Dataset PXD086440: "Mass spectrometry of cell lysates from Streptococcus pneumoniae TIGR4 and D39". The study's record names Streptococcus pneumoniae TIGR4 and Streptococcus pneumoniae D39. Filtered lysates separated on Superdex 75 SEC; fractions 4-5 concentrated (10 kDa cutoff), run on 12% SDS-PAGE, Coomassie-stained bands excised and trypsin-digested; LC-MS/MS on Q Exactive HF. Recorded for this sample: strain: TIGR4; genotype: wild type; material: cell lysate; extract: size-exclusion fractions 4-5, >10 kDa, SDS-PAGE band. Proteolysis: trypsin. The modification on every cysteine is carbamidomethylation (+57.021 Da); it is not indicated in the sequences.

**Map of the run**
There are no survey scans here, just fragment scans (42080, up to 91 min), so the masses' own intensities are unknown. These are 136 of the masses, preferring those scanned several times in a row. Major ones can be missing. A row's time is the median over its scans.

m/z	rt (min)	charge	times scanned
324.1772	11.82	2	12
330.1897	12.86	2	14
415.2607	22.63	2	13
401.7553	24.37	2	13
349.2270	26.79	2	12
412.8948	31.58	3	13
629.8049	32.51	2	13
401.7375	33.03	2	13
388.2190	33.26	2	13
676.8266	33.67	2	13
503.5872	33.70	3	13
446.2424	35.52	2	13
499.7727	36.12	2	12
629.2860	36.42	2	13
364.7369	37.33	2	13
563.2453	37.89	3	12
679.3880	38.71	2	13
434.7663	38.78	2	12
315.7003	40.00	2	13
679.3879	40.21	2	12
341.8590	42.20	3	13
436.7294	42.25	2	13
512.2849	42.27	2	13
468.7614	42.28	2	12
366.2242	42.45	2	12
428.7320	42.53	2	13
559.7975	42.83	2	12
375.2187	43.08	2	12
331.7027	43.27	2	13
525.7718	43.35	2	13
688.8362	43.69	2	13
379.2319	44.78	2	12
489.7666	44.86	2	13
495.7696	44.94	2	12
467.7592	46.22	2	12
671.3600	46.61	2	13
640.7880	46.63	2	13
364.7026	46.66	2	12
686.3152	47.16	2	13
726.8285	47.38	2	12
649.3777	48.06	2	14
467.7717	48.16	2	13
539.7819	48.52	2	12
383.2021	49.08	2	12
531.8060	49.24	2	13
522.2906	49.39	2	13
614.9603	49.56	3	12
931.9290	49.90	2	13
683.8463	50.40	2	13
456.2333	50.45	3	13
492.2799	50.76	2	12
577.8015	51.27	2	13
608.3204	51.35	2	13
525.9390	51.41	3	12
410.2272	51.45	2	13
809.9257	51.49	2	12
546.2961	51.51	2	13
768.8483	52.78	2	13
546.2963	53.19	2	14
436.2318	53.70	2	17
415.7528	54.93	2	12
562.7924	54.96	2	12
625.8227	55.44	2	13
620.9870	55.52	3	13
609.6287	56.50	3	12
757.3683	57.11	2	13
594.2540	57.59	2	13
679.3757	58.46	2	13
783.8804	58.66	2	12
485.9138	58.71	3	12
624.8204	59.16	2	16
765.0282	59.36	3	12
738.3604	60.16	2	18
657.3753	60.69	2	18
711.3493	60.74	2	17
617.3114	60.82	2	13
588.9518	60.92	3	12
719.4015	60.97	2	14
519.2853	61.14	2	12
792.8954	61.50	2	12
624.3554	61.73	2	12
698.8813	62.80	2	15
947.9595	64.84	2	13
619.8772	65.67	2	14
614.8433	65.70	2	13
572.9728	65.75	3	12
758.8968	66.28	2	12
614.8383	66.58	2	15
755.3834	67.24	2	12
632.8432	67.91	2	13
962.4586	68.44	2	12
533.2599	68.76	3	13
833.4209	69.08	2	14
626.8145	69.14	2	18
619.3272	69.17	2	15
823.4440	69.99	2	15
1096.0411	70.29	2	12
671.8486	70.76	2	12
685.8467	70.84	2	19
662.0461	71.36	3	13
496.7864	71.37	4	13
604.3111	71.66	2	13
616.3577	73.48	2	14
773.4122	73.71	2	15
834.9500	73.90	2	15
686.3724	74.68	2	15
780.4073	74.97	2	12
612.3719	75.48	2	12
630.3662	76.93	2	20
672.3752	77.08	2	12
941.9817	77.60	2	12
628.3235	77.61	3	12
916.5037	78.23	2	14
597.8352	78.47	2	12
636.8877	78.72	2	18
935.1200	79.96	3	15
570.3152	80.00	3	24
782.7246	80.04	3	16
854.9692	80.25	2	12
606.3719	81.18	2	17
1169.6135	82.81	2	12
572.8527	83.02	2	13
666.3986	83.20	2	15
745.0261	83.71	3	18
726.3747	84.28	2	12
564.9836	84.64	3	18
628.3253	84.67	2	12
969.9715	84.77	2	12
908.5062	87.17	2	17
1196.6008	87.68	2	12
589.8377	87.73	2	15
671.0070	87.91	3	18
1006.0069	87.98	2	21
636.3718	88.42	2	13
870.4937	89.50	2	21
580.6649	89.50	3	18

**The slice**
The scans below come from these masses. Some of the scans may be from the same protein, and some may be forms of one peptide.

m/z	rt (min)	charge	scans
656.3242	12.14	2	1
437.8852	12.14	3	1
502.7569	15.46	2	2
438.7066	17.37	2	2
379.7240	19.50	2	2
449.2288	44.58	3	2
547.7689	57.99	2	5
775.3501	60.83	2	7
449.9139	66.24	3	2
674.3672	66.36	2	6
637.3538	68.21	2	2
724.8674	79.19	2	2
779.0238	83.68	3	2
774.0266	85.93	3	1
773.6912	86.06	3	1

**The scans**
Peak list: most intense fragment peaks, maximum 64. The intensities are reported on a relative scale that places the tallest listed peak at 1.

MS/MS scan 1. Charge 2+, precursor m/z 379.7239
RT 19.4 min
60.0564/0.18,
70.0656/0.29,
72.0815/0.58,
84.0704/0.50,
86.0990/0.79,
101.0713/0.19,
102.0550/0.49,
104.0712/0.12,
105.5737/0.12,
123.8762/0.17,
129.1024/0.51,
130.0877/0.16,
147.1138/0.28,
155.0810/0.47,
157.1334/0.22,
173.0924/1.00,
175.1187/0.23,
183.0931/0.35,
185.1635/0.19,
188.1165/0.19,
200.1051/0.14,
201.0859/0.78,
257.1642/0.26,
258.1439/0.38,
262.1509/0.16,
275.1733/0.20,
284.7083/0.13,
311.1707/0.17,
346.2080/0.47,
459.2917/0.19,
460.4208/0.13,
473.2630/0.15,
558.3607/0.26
Proposed sequence: AEVLAQK
Confidence: 99%
Assigned peaks: [(72.0815, "imm V"), (86.0990, "imm L/I"), (101.0713, "imm Q"), (102.0550, "imm E"), (129.1024, "y1-H2O"), (130.0877, "y1-NH3"), (147.1138, "y1"), (173.0924, "a2"), (201.0859, "b2"), (258.1439, "y2-NH3"), (275.1733, "y2"), (346.2080, "y3"), (459.2917, "y4"), (558.3607, "y5")]

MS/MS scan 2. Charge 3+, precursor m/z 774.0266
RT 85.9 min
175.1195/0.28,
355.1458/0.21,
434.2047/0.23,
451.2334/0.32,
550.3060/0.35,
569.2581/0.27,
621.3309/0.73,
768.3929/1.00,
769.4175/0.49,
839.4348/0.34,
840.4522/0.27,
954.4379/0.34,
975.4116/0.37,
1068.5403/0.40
Proposed sequence: AGVDMEKEDYLNDAFAVFER via the M+1 peak
Confidence: 90%
Assigned peaks: [(175.1195, "y1"), (434.2047, "y3-NH3"), (451.2334, "y3"), (550.3060, "y4"), (621.3309, "y5"), (768.3929, "y6"), (839.4348, "y7"), (975.4116, "b9")]

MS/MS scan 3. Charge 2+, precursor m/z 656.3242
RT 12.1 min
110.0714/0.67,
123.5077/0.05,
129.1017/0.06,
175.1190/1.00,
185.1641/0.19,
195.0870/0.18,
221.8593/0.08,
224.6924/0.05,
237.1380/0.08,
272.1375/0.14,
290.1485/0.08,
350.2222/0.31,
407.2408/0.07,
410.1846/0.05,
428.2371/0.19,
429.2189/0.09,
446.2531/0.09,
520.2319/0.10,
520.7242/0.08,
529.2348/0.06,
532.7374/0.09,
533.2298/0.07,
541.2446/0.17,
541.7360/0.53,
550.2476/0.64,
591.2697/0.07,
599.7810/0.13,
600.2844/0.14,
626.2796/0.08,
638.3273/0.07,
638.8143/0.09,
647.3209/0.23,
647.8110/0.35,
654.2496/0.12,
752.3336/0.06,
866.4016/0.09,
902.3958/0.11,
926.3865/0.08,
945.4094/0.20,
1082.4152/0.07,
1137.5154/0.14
Proposed sequence: IVHGSQEDRDR
Confidence: 99%
Assigned peaks: [(110.0714, "imm H"), (175.1190, "y1"), (185.1641, "a2"), (195.0870, "int HG"), (272.1375, "y2-H2O"), (290.1485, "y2"), (350.2222, "b3"), (407.2408, "b4"), (428.2371, "y3-H2O"), (429.2189, "y3-NH3"), (446.2531, "y3"), (529.2348, "int QEDR"), (541.2446, "y9-H2O^2"), (541.7360, "y9-NH3^2"), (550.2476, "y9^2"), (591.2697, "y10-NH3^2"), (599.7810, "y10^2"), (600.2844, "y10^2 M+1"), (647.3209, "p-H2O^2"), (647.8110, "p-NH3^2"), (866.4016, "b8"), (945.4094, "y8-NH3"), (1137.5154, "b10")]

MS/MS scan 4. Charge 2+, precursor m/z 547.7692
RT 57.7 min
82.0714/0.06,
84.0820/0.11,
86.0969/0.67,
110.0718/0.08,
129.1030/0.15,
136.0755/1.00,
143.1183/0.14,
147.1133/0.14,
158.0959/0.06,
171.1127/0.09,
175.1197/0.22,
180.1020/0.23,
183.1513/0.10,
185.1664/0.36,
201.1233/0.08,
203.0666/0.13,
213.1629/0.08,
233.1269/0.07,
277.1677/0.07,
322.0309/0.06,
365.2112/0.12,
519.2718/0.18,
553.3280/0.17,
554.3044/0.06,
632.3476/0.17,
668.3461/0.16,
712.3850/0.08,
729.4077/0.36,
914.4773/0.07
Proposed sequence: SDYPLNVMR
Confidence: 99%
Assigned peaks: [(86.0969, "imm L/I"), (136.0755, "imm Y"), (175.1197, "y1"), (203.0666, "b2"), (365.2112, "y6^2"), (519.2718, "y4"), (632.3476, "y5"), (712.3850, "y6-NH3"), (729.4077, "y6")]

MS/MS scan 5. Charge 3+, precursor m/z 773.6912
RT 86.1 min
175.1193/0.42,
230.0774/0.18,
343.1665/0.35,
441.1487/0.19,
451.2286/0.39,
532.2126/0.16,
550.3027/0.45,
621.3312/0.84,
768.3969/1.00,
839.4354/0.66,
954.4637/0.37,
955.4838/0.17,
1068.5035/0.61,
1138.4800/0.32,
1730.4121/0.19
Proposed sequence: AGVDMEKEDYLNDAFAVFER
Confidence: 99%
Assigned peaks: [(175.1193, "y1"), (230.0774, "int ND"), (343.1665, "b4"), (451.2286, "y3"), (550.3027, "y4"), (621.3312, "y5"), (768.3969, "y6"), (839.4354, "y7"), (954.4637, "y8"), (1068.5035, "y9"), (1138.4800, "b10")]

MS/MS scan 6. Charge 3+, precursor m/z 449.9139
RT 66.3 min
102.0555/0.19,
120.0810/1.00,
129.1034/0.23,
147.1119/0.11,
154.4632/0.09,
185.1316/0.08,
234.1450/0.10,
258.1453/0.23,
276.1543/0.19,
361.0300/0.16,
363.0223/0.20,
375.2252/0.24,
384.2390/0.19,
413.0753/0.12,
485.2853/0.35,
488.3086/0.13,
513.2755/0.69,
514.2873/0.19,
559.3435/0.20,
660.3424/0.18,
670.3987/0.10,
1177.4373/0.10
Proposed sequence: RLNEFEALVEK
Confidence: 99%
Assigned peaks: [(102.0555, "imm E"), (120.0810, "imm F"), (129.1034, "y1-H2O"), (147.1119, "y1"), (258.1453, "y2-H2O"), (276.1543, "y2"), (375.2252, "y3"), (384.2390, "b3"), (485.2853, "a4"), (488.3086, "y4"), (513.2755, "b4"), (559.3435, "y5"), (660.3424, "b5")]

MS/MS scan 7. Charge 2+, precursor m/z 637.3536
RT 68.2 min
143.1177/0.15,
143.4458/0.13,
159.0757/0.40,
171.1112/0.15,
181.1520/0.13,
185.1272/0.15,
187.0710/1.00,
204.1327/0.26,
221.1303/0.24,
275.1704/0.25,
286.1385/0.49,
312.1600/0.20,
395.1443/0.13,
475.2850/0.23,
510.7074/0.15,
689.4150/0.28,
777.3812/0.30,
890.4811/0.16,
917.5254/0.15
Proposed sequence: GEVADLTISLAGK
Confidence: 99%
Assigned peaks: [(143.1177, "int VA-CO"), (159.0757, "a2"), (171.1112, "int VA"), (185.1272, "int LA"), (187.0710, "b2"), (204.1327, "y2"), (275.1704, "y3"), (286.1385, "b3"), (475.2850, "y5"), (689.4150, "y7"), (917.5254, "y9")]

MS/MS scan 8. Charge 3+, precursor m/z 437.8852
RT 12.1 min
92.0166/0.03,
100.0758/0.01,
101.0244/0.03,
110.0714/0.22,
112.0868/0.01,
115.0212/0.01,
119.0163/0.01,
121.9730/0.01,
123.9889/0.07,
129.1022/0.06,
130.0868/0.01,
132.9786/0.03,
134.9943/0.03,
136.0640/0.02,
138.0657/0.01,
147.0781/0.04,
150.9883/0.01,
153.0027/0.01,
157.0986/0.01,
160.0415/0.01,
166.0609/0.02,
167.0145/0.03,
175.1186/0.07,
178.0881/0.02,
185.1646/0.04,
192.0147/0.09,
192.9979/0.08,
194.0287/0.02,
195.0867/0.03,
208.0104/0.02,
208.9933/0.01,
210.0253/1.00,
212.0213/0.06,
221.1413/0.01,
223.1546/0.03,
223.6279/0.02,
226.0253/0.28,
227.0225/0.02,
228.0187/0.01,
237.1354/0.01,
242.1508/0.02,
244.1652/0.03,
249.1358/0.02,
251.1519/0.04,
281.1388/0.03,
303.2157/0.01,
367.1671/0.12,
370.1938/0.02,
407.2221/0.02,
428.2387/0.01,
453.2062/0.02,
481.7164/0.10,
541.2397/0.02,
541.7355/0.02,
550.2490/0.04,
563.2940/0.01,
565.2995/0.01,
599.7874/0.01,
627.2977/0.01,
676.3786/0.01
Same neutral mass as scan 3, at another charge and at about the same time. Shared peaks include scan 3's y1, y9^2 and y10^2.
Proposed sequence: IVHGSQEDRDR
Confidence: 99%
Assigned peaks: [(110.0714, "imm H"), (112.0868, "imm R-NH3"), (175.1186, "y1"), (185.1646, "a2"), (223.6279, "y3^2"), (281.1388, "y4^2"), (367.1671, "y9^3"), (428.2387, "y3-H2O"), (453.2062, "y7^2"), (481.7164, "y8^2"), (541.2397, "y9-H2O^2"), (541.7355, "y9-NH3^2"), (550.2490, "y9^2"), (599.7874, "y10^2")]

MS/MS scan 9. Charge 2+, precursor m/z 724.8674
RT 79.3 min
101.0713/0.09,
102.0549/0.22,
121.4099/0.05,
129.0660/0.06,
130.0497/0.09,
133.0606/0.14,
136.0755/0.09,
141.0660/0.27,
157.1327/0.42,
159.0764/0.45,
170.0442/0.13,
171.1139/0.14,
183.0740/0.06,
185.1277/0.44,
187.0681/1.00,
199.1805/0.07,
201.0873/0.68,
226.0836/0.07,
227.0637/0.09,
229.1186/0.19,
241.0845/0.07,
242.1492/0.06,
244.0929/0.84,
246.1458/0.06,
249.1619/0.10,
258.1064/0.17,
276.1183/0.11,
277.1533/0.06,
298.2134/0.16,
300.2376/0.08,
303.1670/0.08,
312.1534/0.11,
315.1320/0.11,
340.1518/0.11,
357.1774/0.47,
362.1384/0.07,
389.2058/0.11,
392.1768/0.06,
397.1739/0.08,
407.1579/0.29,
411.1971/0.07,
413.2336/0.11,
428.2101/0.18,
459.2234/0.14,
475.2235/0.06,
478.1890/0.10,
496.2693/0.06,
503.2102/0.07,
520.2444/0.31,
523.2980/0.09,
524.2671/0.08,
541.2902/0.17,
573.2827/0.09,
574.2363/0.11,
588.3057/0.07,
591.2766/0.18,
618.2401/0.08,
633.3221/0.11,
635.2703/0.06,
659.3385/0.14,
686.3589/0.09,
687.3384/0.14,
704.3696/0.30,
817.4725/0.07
Proposed sequence: ALIDQYIDQLGEA
Confidence: 99%
Assigned peaks: [(101.0713, "imm Q"), (102.0549, "imm E"), (136.0755, "imm Y"), (157.1327, "a2"), (185.1277, "b2"), (201.0873, "y2-H2O"), (258.1064, "y3-H2O"), (276.1183, "y3"), (298.2134, "b3"), (357.1774, "int IDQ"), (389.2058, "y4"), (407.1579, "int DQY"), (413.2336, "b4"), (428.2101, "int QLGE"), (524.2671, "b5-NH3"), (541.2902, "b5"), (686.3589, "b6-H2O"), (687.3384, "b6-NH3"), (704.3696, "b6")]

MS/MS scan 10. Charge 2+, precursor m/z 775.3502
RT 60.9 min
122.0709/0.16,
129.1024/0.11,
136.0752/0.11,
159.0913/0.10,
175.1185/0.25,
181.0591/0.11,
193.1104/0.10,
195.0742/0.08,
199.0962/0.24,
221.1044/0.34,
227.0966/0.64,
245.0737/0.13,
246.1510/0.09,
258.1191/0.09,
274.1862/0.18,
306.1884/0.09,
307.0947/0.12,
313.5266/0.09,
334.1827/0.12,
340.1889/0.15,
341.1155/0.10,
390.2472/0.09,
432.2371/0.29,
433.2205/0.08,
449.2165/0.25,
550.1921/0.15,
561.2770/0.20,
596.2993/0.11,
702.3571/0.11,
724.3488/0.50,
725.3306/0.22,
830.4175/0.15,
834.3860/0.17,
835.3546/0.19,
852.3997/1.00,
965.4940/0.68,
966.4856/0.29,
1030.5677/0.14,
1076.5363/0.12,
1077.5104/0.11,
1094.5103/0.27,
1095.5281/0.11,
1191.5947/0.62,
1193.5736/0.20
Proposed sequence: EDNPEIQYEWAR
Confidence: 99%
Assigned peaks: [(136.0752, "imm Y"), (159.0913, "imm W"), (175.1185, "y1"), (245.0737, "b2"), (340.1889, "int PEI"), (341.1155, "b3-H2O"), (432.2371, "y3"), (561.2770, "y4"), (596.2993, "y9^2"), (724.3488, "y5"), (834.3860, "y6-H2O"), (852.3997, "y6"), (965.4940, "y7"), (1076.5363, "y8-H2O"), (1077.5104, "y8-NH3"), (1094.5103, "y8"), (1191.5947, "y9")]

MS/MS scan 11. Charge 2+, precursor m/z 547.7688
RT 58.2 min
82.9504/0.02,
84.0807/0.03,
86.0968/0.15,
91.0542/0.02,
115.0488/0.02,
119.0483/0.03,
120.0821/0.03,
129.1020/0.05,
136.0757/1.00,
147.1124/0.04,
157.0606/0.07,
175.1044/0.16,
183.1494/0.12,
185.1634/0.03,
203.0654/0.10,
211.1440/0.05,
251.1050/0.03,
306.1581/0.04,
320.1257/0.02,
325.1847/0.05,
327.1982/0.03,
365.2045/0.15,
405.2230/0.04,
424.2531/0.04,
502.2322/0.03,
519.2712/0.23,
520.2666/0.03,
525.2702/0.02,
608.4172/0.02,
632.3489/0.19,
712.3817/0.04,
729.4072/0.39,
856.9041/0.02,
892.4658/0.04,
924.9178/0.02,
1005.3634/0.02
The same precursor as scan 4. The peaks in common include scan 4's b2, y4, y5, y6 and y6^2.
Proposed sequence: SDYPLNVMR
Confidence: 99%
Assigned peaks: [(86.0968, "imm L/I"), (136.0757, "imm Y"), (183.1494, "int PL-CO"), (203.0654, "b2"), (211.1440, "int PL"), (306.1581, "y2"), (325.1847, "int PLN"), (327.1982, "int LNV"), (365.2045, "y6^2"), (405.2230, "y3"), (424.2531, "int PLNV"), (502.2322, "y4-NH3"), (519.2712, "y4"), (632.3489, "y5"), (712.3817, "y6-NH3"), (729.4072, "y6"), (892.4658, "y7")]

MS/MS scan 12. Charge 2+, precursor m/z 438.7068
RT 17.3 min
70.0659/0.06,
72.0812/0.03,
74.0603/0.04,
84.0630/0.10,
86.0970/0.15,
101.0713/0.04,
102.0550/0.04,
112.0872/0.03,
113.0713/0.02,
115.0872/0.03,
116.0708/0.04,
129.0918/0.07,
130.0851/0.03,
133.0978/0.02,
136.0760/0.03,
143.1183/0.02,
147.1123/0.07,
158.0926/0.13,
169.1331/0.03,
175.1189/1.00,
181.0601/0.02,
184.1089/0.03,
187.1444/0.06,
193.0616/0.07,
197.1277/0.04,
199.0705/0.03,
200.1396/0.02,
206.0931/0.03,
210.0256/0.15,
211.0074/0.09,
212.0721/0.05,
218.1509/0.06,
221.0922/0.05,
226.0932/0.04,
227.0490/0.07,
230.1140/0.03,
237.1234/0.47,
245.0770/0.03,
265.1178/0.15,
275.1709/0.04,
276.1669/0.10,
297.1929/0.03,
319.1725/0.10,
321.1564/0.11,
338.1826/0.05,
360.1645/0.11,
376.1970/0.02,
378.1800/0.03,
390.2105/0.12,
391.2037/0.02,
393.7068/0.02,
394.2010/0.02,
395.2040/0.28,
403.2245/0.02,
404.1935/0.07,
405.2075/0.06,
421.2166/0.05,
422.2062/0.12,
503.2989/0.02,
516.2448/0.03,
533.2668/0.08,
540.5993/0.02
Proposed sequence: EDELAGSR
Confidence: 95%
Assigned peaks: [(86.0970, "imm L/I"), (102.0550, "a1"), (112.0872, "imm R-NH3"), (158.0926, "y1-NH3"), (175.1189, "y1"), (245.0770, "b2"), (319.1725, "y3"), (390.2105, "y4"), (503.2989, "y5")]

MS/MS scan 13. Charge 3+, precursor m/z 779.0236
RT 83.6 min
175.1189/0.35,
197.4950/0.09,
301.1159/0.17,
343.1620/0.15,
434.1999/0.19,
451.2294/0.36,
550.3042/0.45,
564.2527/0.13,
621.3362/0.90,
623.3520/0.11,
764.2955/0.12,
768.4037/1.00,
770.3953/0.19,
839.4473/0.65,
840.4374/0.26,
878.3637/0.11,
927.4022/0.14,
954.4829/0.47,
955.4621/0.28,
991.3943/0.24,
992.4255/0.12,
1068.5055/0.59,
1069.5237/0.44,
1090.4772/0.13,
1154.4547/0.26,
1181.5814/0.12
Compared with scan 5, the neutral mass is about 16.00 Da heavier. Shared peaks include scan 5's y1, y3, y4, y5, y6, y7, y8 and y9. Shifted by that mass: that scan's b10 to 1154.4547.
Proposed sequence: AGVDM(+15.99)EKEDYLNDAFAVFER
Confidence: 99%
Assigned peaks: [(175.1189, "y1"), (301.1159, "int NDA"), (343.1620, "b4"), (434.1999, "y3-NH3"), (451.2294, "y3"), (550.3042, "y4"), (621.3362, "y5"), (768.4037, "y6"), (839.4473, "y7"), (927.4022, "b9-CH4SO"), (954.4829, "y8"), (991.3943, "b9"), (1068.5055, "y9"), (1154.4547, "b10"), (1181.5814, "y10")]

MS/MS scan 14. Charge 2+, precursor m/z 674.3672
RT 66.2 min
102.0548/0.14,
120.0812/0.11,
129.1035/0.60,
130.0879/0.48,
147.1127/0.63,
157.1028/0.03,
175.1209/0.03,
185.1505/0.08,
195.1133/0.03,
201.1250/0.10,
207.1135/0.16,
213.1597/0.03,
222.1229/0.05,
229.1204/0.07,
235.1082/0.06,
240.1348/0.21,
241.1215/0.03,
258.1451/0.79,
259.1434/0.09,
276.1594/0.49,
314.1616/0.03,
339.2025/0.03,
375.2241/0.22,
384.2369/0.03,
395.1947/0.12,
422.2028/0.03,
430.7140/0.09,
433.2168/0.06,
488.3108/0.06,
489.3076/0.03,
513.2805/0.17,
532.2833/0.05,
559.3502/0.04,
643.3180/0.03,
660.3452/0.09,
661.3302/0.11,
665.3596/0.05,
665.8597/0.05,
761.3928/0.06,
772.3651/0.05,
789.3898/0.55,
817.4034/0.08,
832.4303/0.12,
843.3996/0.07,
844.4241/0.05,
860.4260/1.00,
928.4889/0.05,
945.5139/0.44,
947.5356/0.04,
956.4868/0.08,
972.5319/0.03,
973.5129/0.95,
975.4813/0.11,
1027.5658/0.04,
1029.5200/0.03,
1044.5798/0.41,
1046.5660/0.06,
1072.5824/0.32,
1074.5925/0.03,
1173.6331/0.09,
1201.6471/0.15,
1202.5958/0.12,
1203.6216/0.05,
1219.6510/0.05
Same neutral mass as scan 6, in a different charge state and at about the same time. The peaks in common include that scan's b3, b4, b5, y1, y2, y3, y4 and y5.
Proposed sequence: RLNEFEALVEK
Confidence: 99%
Assigned peaks: [(102.0548, "imm E"), (120.0812, "imm F"), (129.1035, "y1-H2O"), (130.0879, "y1-NH3"), (147.1127, "y1"), (201.1250, "int VE-CO"), (213.1597, "int LV"), (229.1204, "int VE"), (258.1451, "y2-H2O"), (276.1594, "y2"), (375.2241, "y3"), (384.2369, "b3"), (395.1947, "b6^2"), (422.2028, "b7-NH3^2"), (430.7140, "b7^2"), (488.3108, "y4"), (513.2805, "b4"), (559.3502, "y5"), (643.3180, "b5-NH3"), (660.3452, "b5"), (665.3596, "p-H2O^2"), (665.8597, "p-NH3^2"), (761.3928, "a6"), (772.3651, "b6-NH3"), (789.3898, "b6"), (832.4303, "a7"), (843.3996, "b7-NH3"), (860.4260, "b7"), (945.5139, "a8"), (956.4868, "b8-NH3"), (973.5129, "b8"), (1044.5798, "a9"), (1072.5824, "b9"), (1173.6331, "y10-H2O")]

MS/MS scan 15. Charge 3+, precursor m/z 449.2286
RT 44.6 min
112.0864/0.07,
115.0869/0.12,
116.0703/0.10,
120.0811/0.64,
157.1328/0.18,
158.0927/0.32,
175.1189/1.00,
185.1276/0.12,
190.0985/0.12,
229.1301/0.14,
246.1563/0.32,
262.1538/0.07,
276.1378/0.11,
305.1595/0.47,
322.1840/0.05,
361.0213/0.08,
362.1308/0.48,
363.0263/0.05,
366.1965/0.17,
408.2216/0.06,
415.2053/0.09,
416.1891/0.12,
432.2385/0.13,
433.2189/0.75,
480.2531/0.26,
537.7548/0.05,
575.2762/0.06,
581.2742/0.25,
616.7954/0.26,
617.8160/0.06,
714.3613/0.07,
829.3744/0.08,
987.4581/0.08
Proposed sequence: IASDIDRAEEAR
Confidence: 99%
Assigned peaks: [(112.0864, "imm R-NH3"), (157.1328, "a2"), (158.0927, "y1-NH3"), (175.1189, "y1"), (185.1276, "b2"), (229.1301, "y2-NH3"), (246.1563, "y2"), (366.1965, "y6^2"), (480.2531, "y8^2"), (537.7548, "y9^2"), (575.2762, "y5"), (581.2742, "y10^2"), (616.7954, "y11^2"), (714.3613, "y6-NH3"), (829.3744, "y7-NH3")]

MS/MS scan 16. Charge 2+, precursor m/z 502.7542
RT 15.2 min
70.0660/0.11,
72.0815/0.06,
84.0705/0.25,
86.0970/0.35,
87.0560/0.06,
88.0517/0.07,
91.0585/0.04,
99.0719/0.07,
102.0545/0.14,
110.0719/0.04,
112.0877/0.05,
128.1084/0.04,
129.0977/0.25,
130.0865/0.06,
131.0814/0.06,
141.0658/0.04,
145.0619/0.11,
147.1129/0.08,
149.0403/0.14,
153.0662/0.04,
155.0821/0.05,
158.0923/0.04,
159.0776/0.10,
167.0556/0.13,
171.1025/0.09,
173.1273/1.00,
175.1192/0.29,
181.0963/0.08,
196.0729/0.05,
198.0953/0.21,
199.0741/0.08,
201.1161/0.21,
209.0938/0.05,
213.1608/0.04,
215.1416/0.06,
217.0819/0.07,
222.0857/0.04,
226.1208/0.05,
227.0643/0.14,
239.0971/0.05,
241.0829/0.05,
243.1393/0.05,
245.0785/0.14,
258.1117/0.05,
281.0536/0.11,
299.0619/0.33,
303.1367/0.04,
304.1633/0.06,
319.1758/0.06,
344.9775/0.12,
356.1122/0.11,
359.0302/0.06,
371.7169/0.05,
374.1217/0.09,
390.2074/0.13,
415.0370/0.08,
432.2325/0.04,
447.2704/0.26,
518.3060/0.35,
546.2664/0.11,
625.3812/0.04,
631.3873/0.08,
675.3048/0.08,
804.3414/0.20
Against scan 12, the neutral mass is about 128.09 Da heavier. Shared peaks include that scan's b2. Moved by the same mass: scan 12's y3 to 447.2704 (y4 here), y4 to 518.3060 (y5 here), y5 to 631.3873 (y6 here).
Proposed sequence: EDELAGSRK
Confidence: 99%
Assigned peaks: [(86.0970, "imm L/I"), (102.0545, "a1"), (112.0877, "imm R-NH3"), (130.0865, "y1-NH3"), (147.1129, "y1"), (217.0819, "a2"), (227.0643, "b2-H2O"), (245.0785, "b2"), (356.1122, "b3-H2O"), (371.7169, "y7-H2O^2"), (374.1217, "b3"), (447.2704, "y4"), (518.3060, "y5"), (631.3873, "y6")]

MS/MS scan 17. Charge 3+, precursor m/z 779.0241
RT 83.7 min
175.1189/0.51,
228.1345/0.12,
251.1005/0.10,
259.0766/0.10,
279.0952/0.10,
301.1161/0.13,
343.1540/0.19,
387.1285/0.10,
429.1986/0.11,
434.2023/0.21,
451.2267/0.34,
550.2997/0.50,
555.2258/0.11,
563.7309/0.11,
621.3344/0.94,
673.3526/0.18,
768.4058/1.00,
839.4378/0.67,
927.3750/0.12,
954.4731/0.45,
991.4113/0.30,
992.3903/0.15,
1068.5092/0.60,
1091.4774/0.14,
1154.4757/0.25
Same precursor as scan 13 and at about the same time. The peaks in common include scan 13's y1, y3, y4, y5, y6, y7, y8 and y9.
Proposed sequence: AGVDM(+15.99)EKEDYLNDAFAVFER
Confidence: 99%
Assigned peaks: [(175.1189, "y1"), (228.1345, "b3"), (251.1005, "int DY-CO"), (279.0952, "int DY"), (301.1161, "int NDA"), (434.2023, "y3-NH3"), (451.2267, "y3"), (550.2997, "y4"), (621.3344, "y5"), (768.4058, "y6"), (839.4378, "y7"), (954.4731, "y8"), (991.4113, "b9"), (1068.5092, "y9"), (1154.4757, "b10")]

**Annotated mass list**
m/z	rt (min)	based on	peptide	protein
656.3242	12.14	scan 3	IVHGSQEDRDR	pepF
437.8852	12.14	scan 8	IVHGSQEDRDR	pepF
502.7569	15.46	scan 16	EDELAGSRK	atpF
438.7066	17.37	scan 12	EDELAGSR	atpF
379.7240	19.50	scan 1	AEVLAQK	atpF
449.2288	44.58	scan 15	IASDIDRAEEAR	atpF
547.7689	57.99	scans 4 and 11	SDYPLNVMR	pepF
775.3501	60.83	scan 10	EDNPEIQYEWAR	pepF
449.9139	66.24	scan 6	RLNEFEALVEK	pepF
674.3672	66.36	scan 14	RLNEFEALVEK	pepF
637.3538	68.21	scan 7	GEVADLTISLAGK	atpF
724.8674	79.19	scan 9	ALIDQYIDQLGEA	atpF
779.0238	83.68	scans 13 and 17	AGVDM(+15.99)EKEDYLNDAFAVFER	pepF
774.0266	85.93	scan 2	AGVDMEKEDYLNDAFAVFER via the M+1 peak	pepF
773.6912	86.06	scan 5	AGVDMEKEDYLNDAFAVFER	pepF

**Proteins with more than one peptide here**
- Scans 1, 7, 9, 12, 15 and 16: 6 peptides of ATP synthase subunit b (atpF, Q04HT5). These scans cover residues 45-56, 59-65, 67-75, 127-139 and 152-164 of its 164 residues.
- Scans 2, 3, 4, 5, 6, 8, 10, 11, 13, 14 and 17: 5 peptides of Oligoendopeptidase F (pepF, A0A0H2ZL72). These scans cover residues 498-509, 536-546, 556-564 and 566-596 of its 600 residues.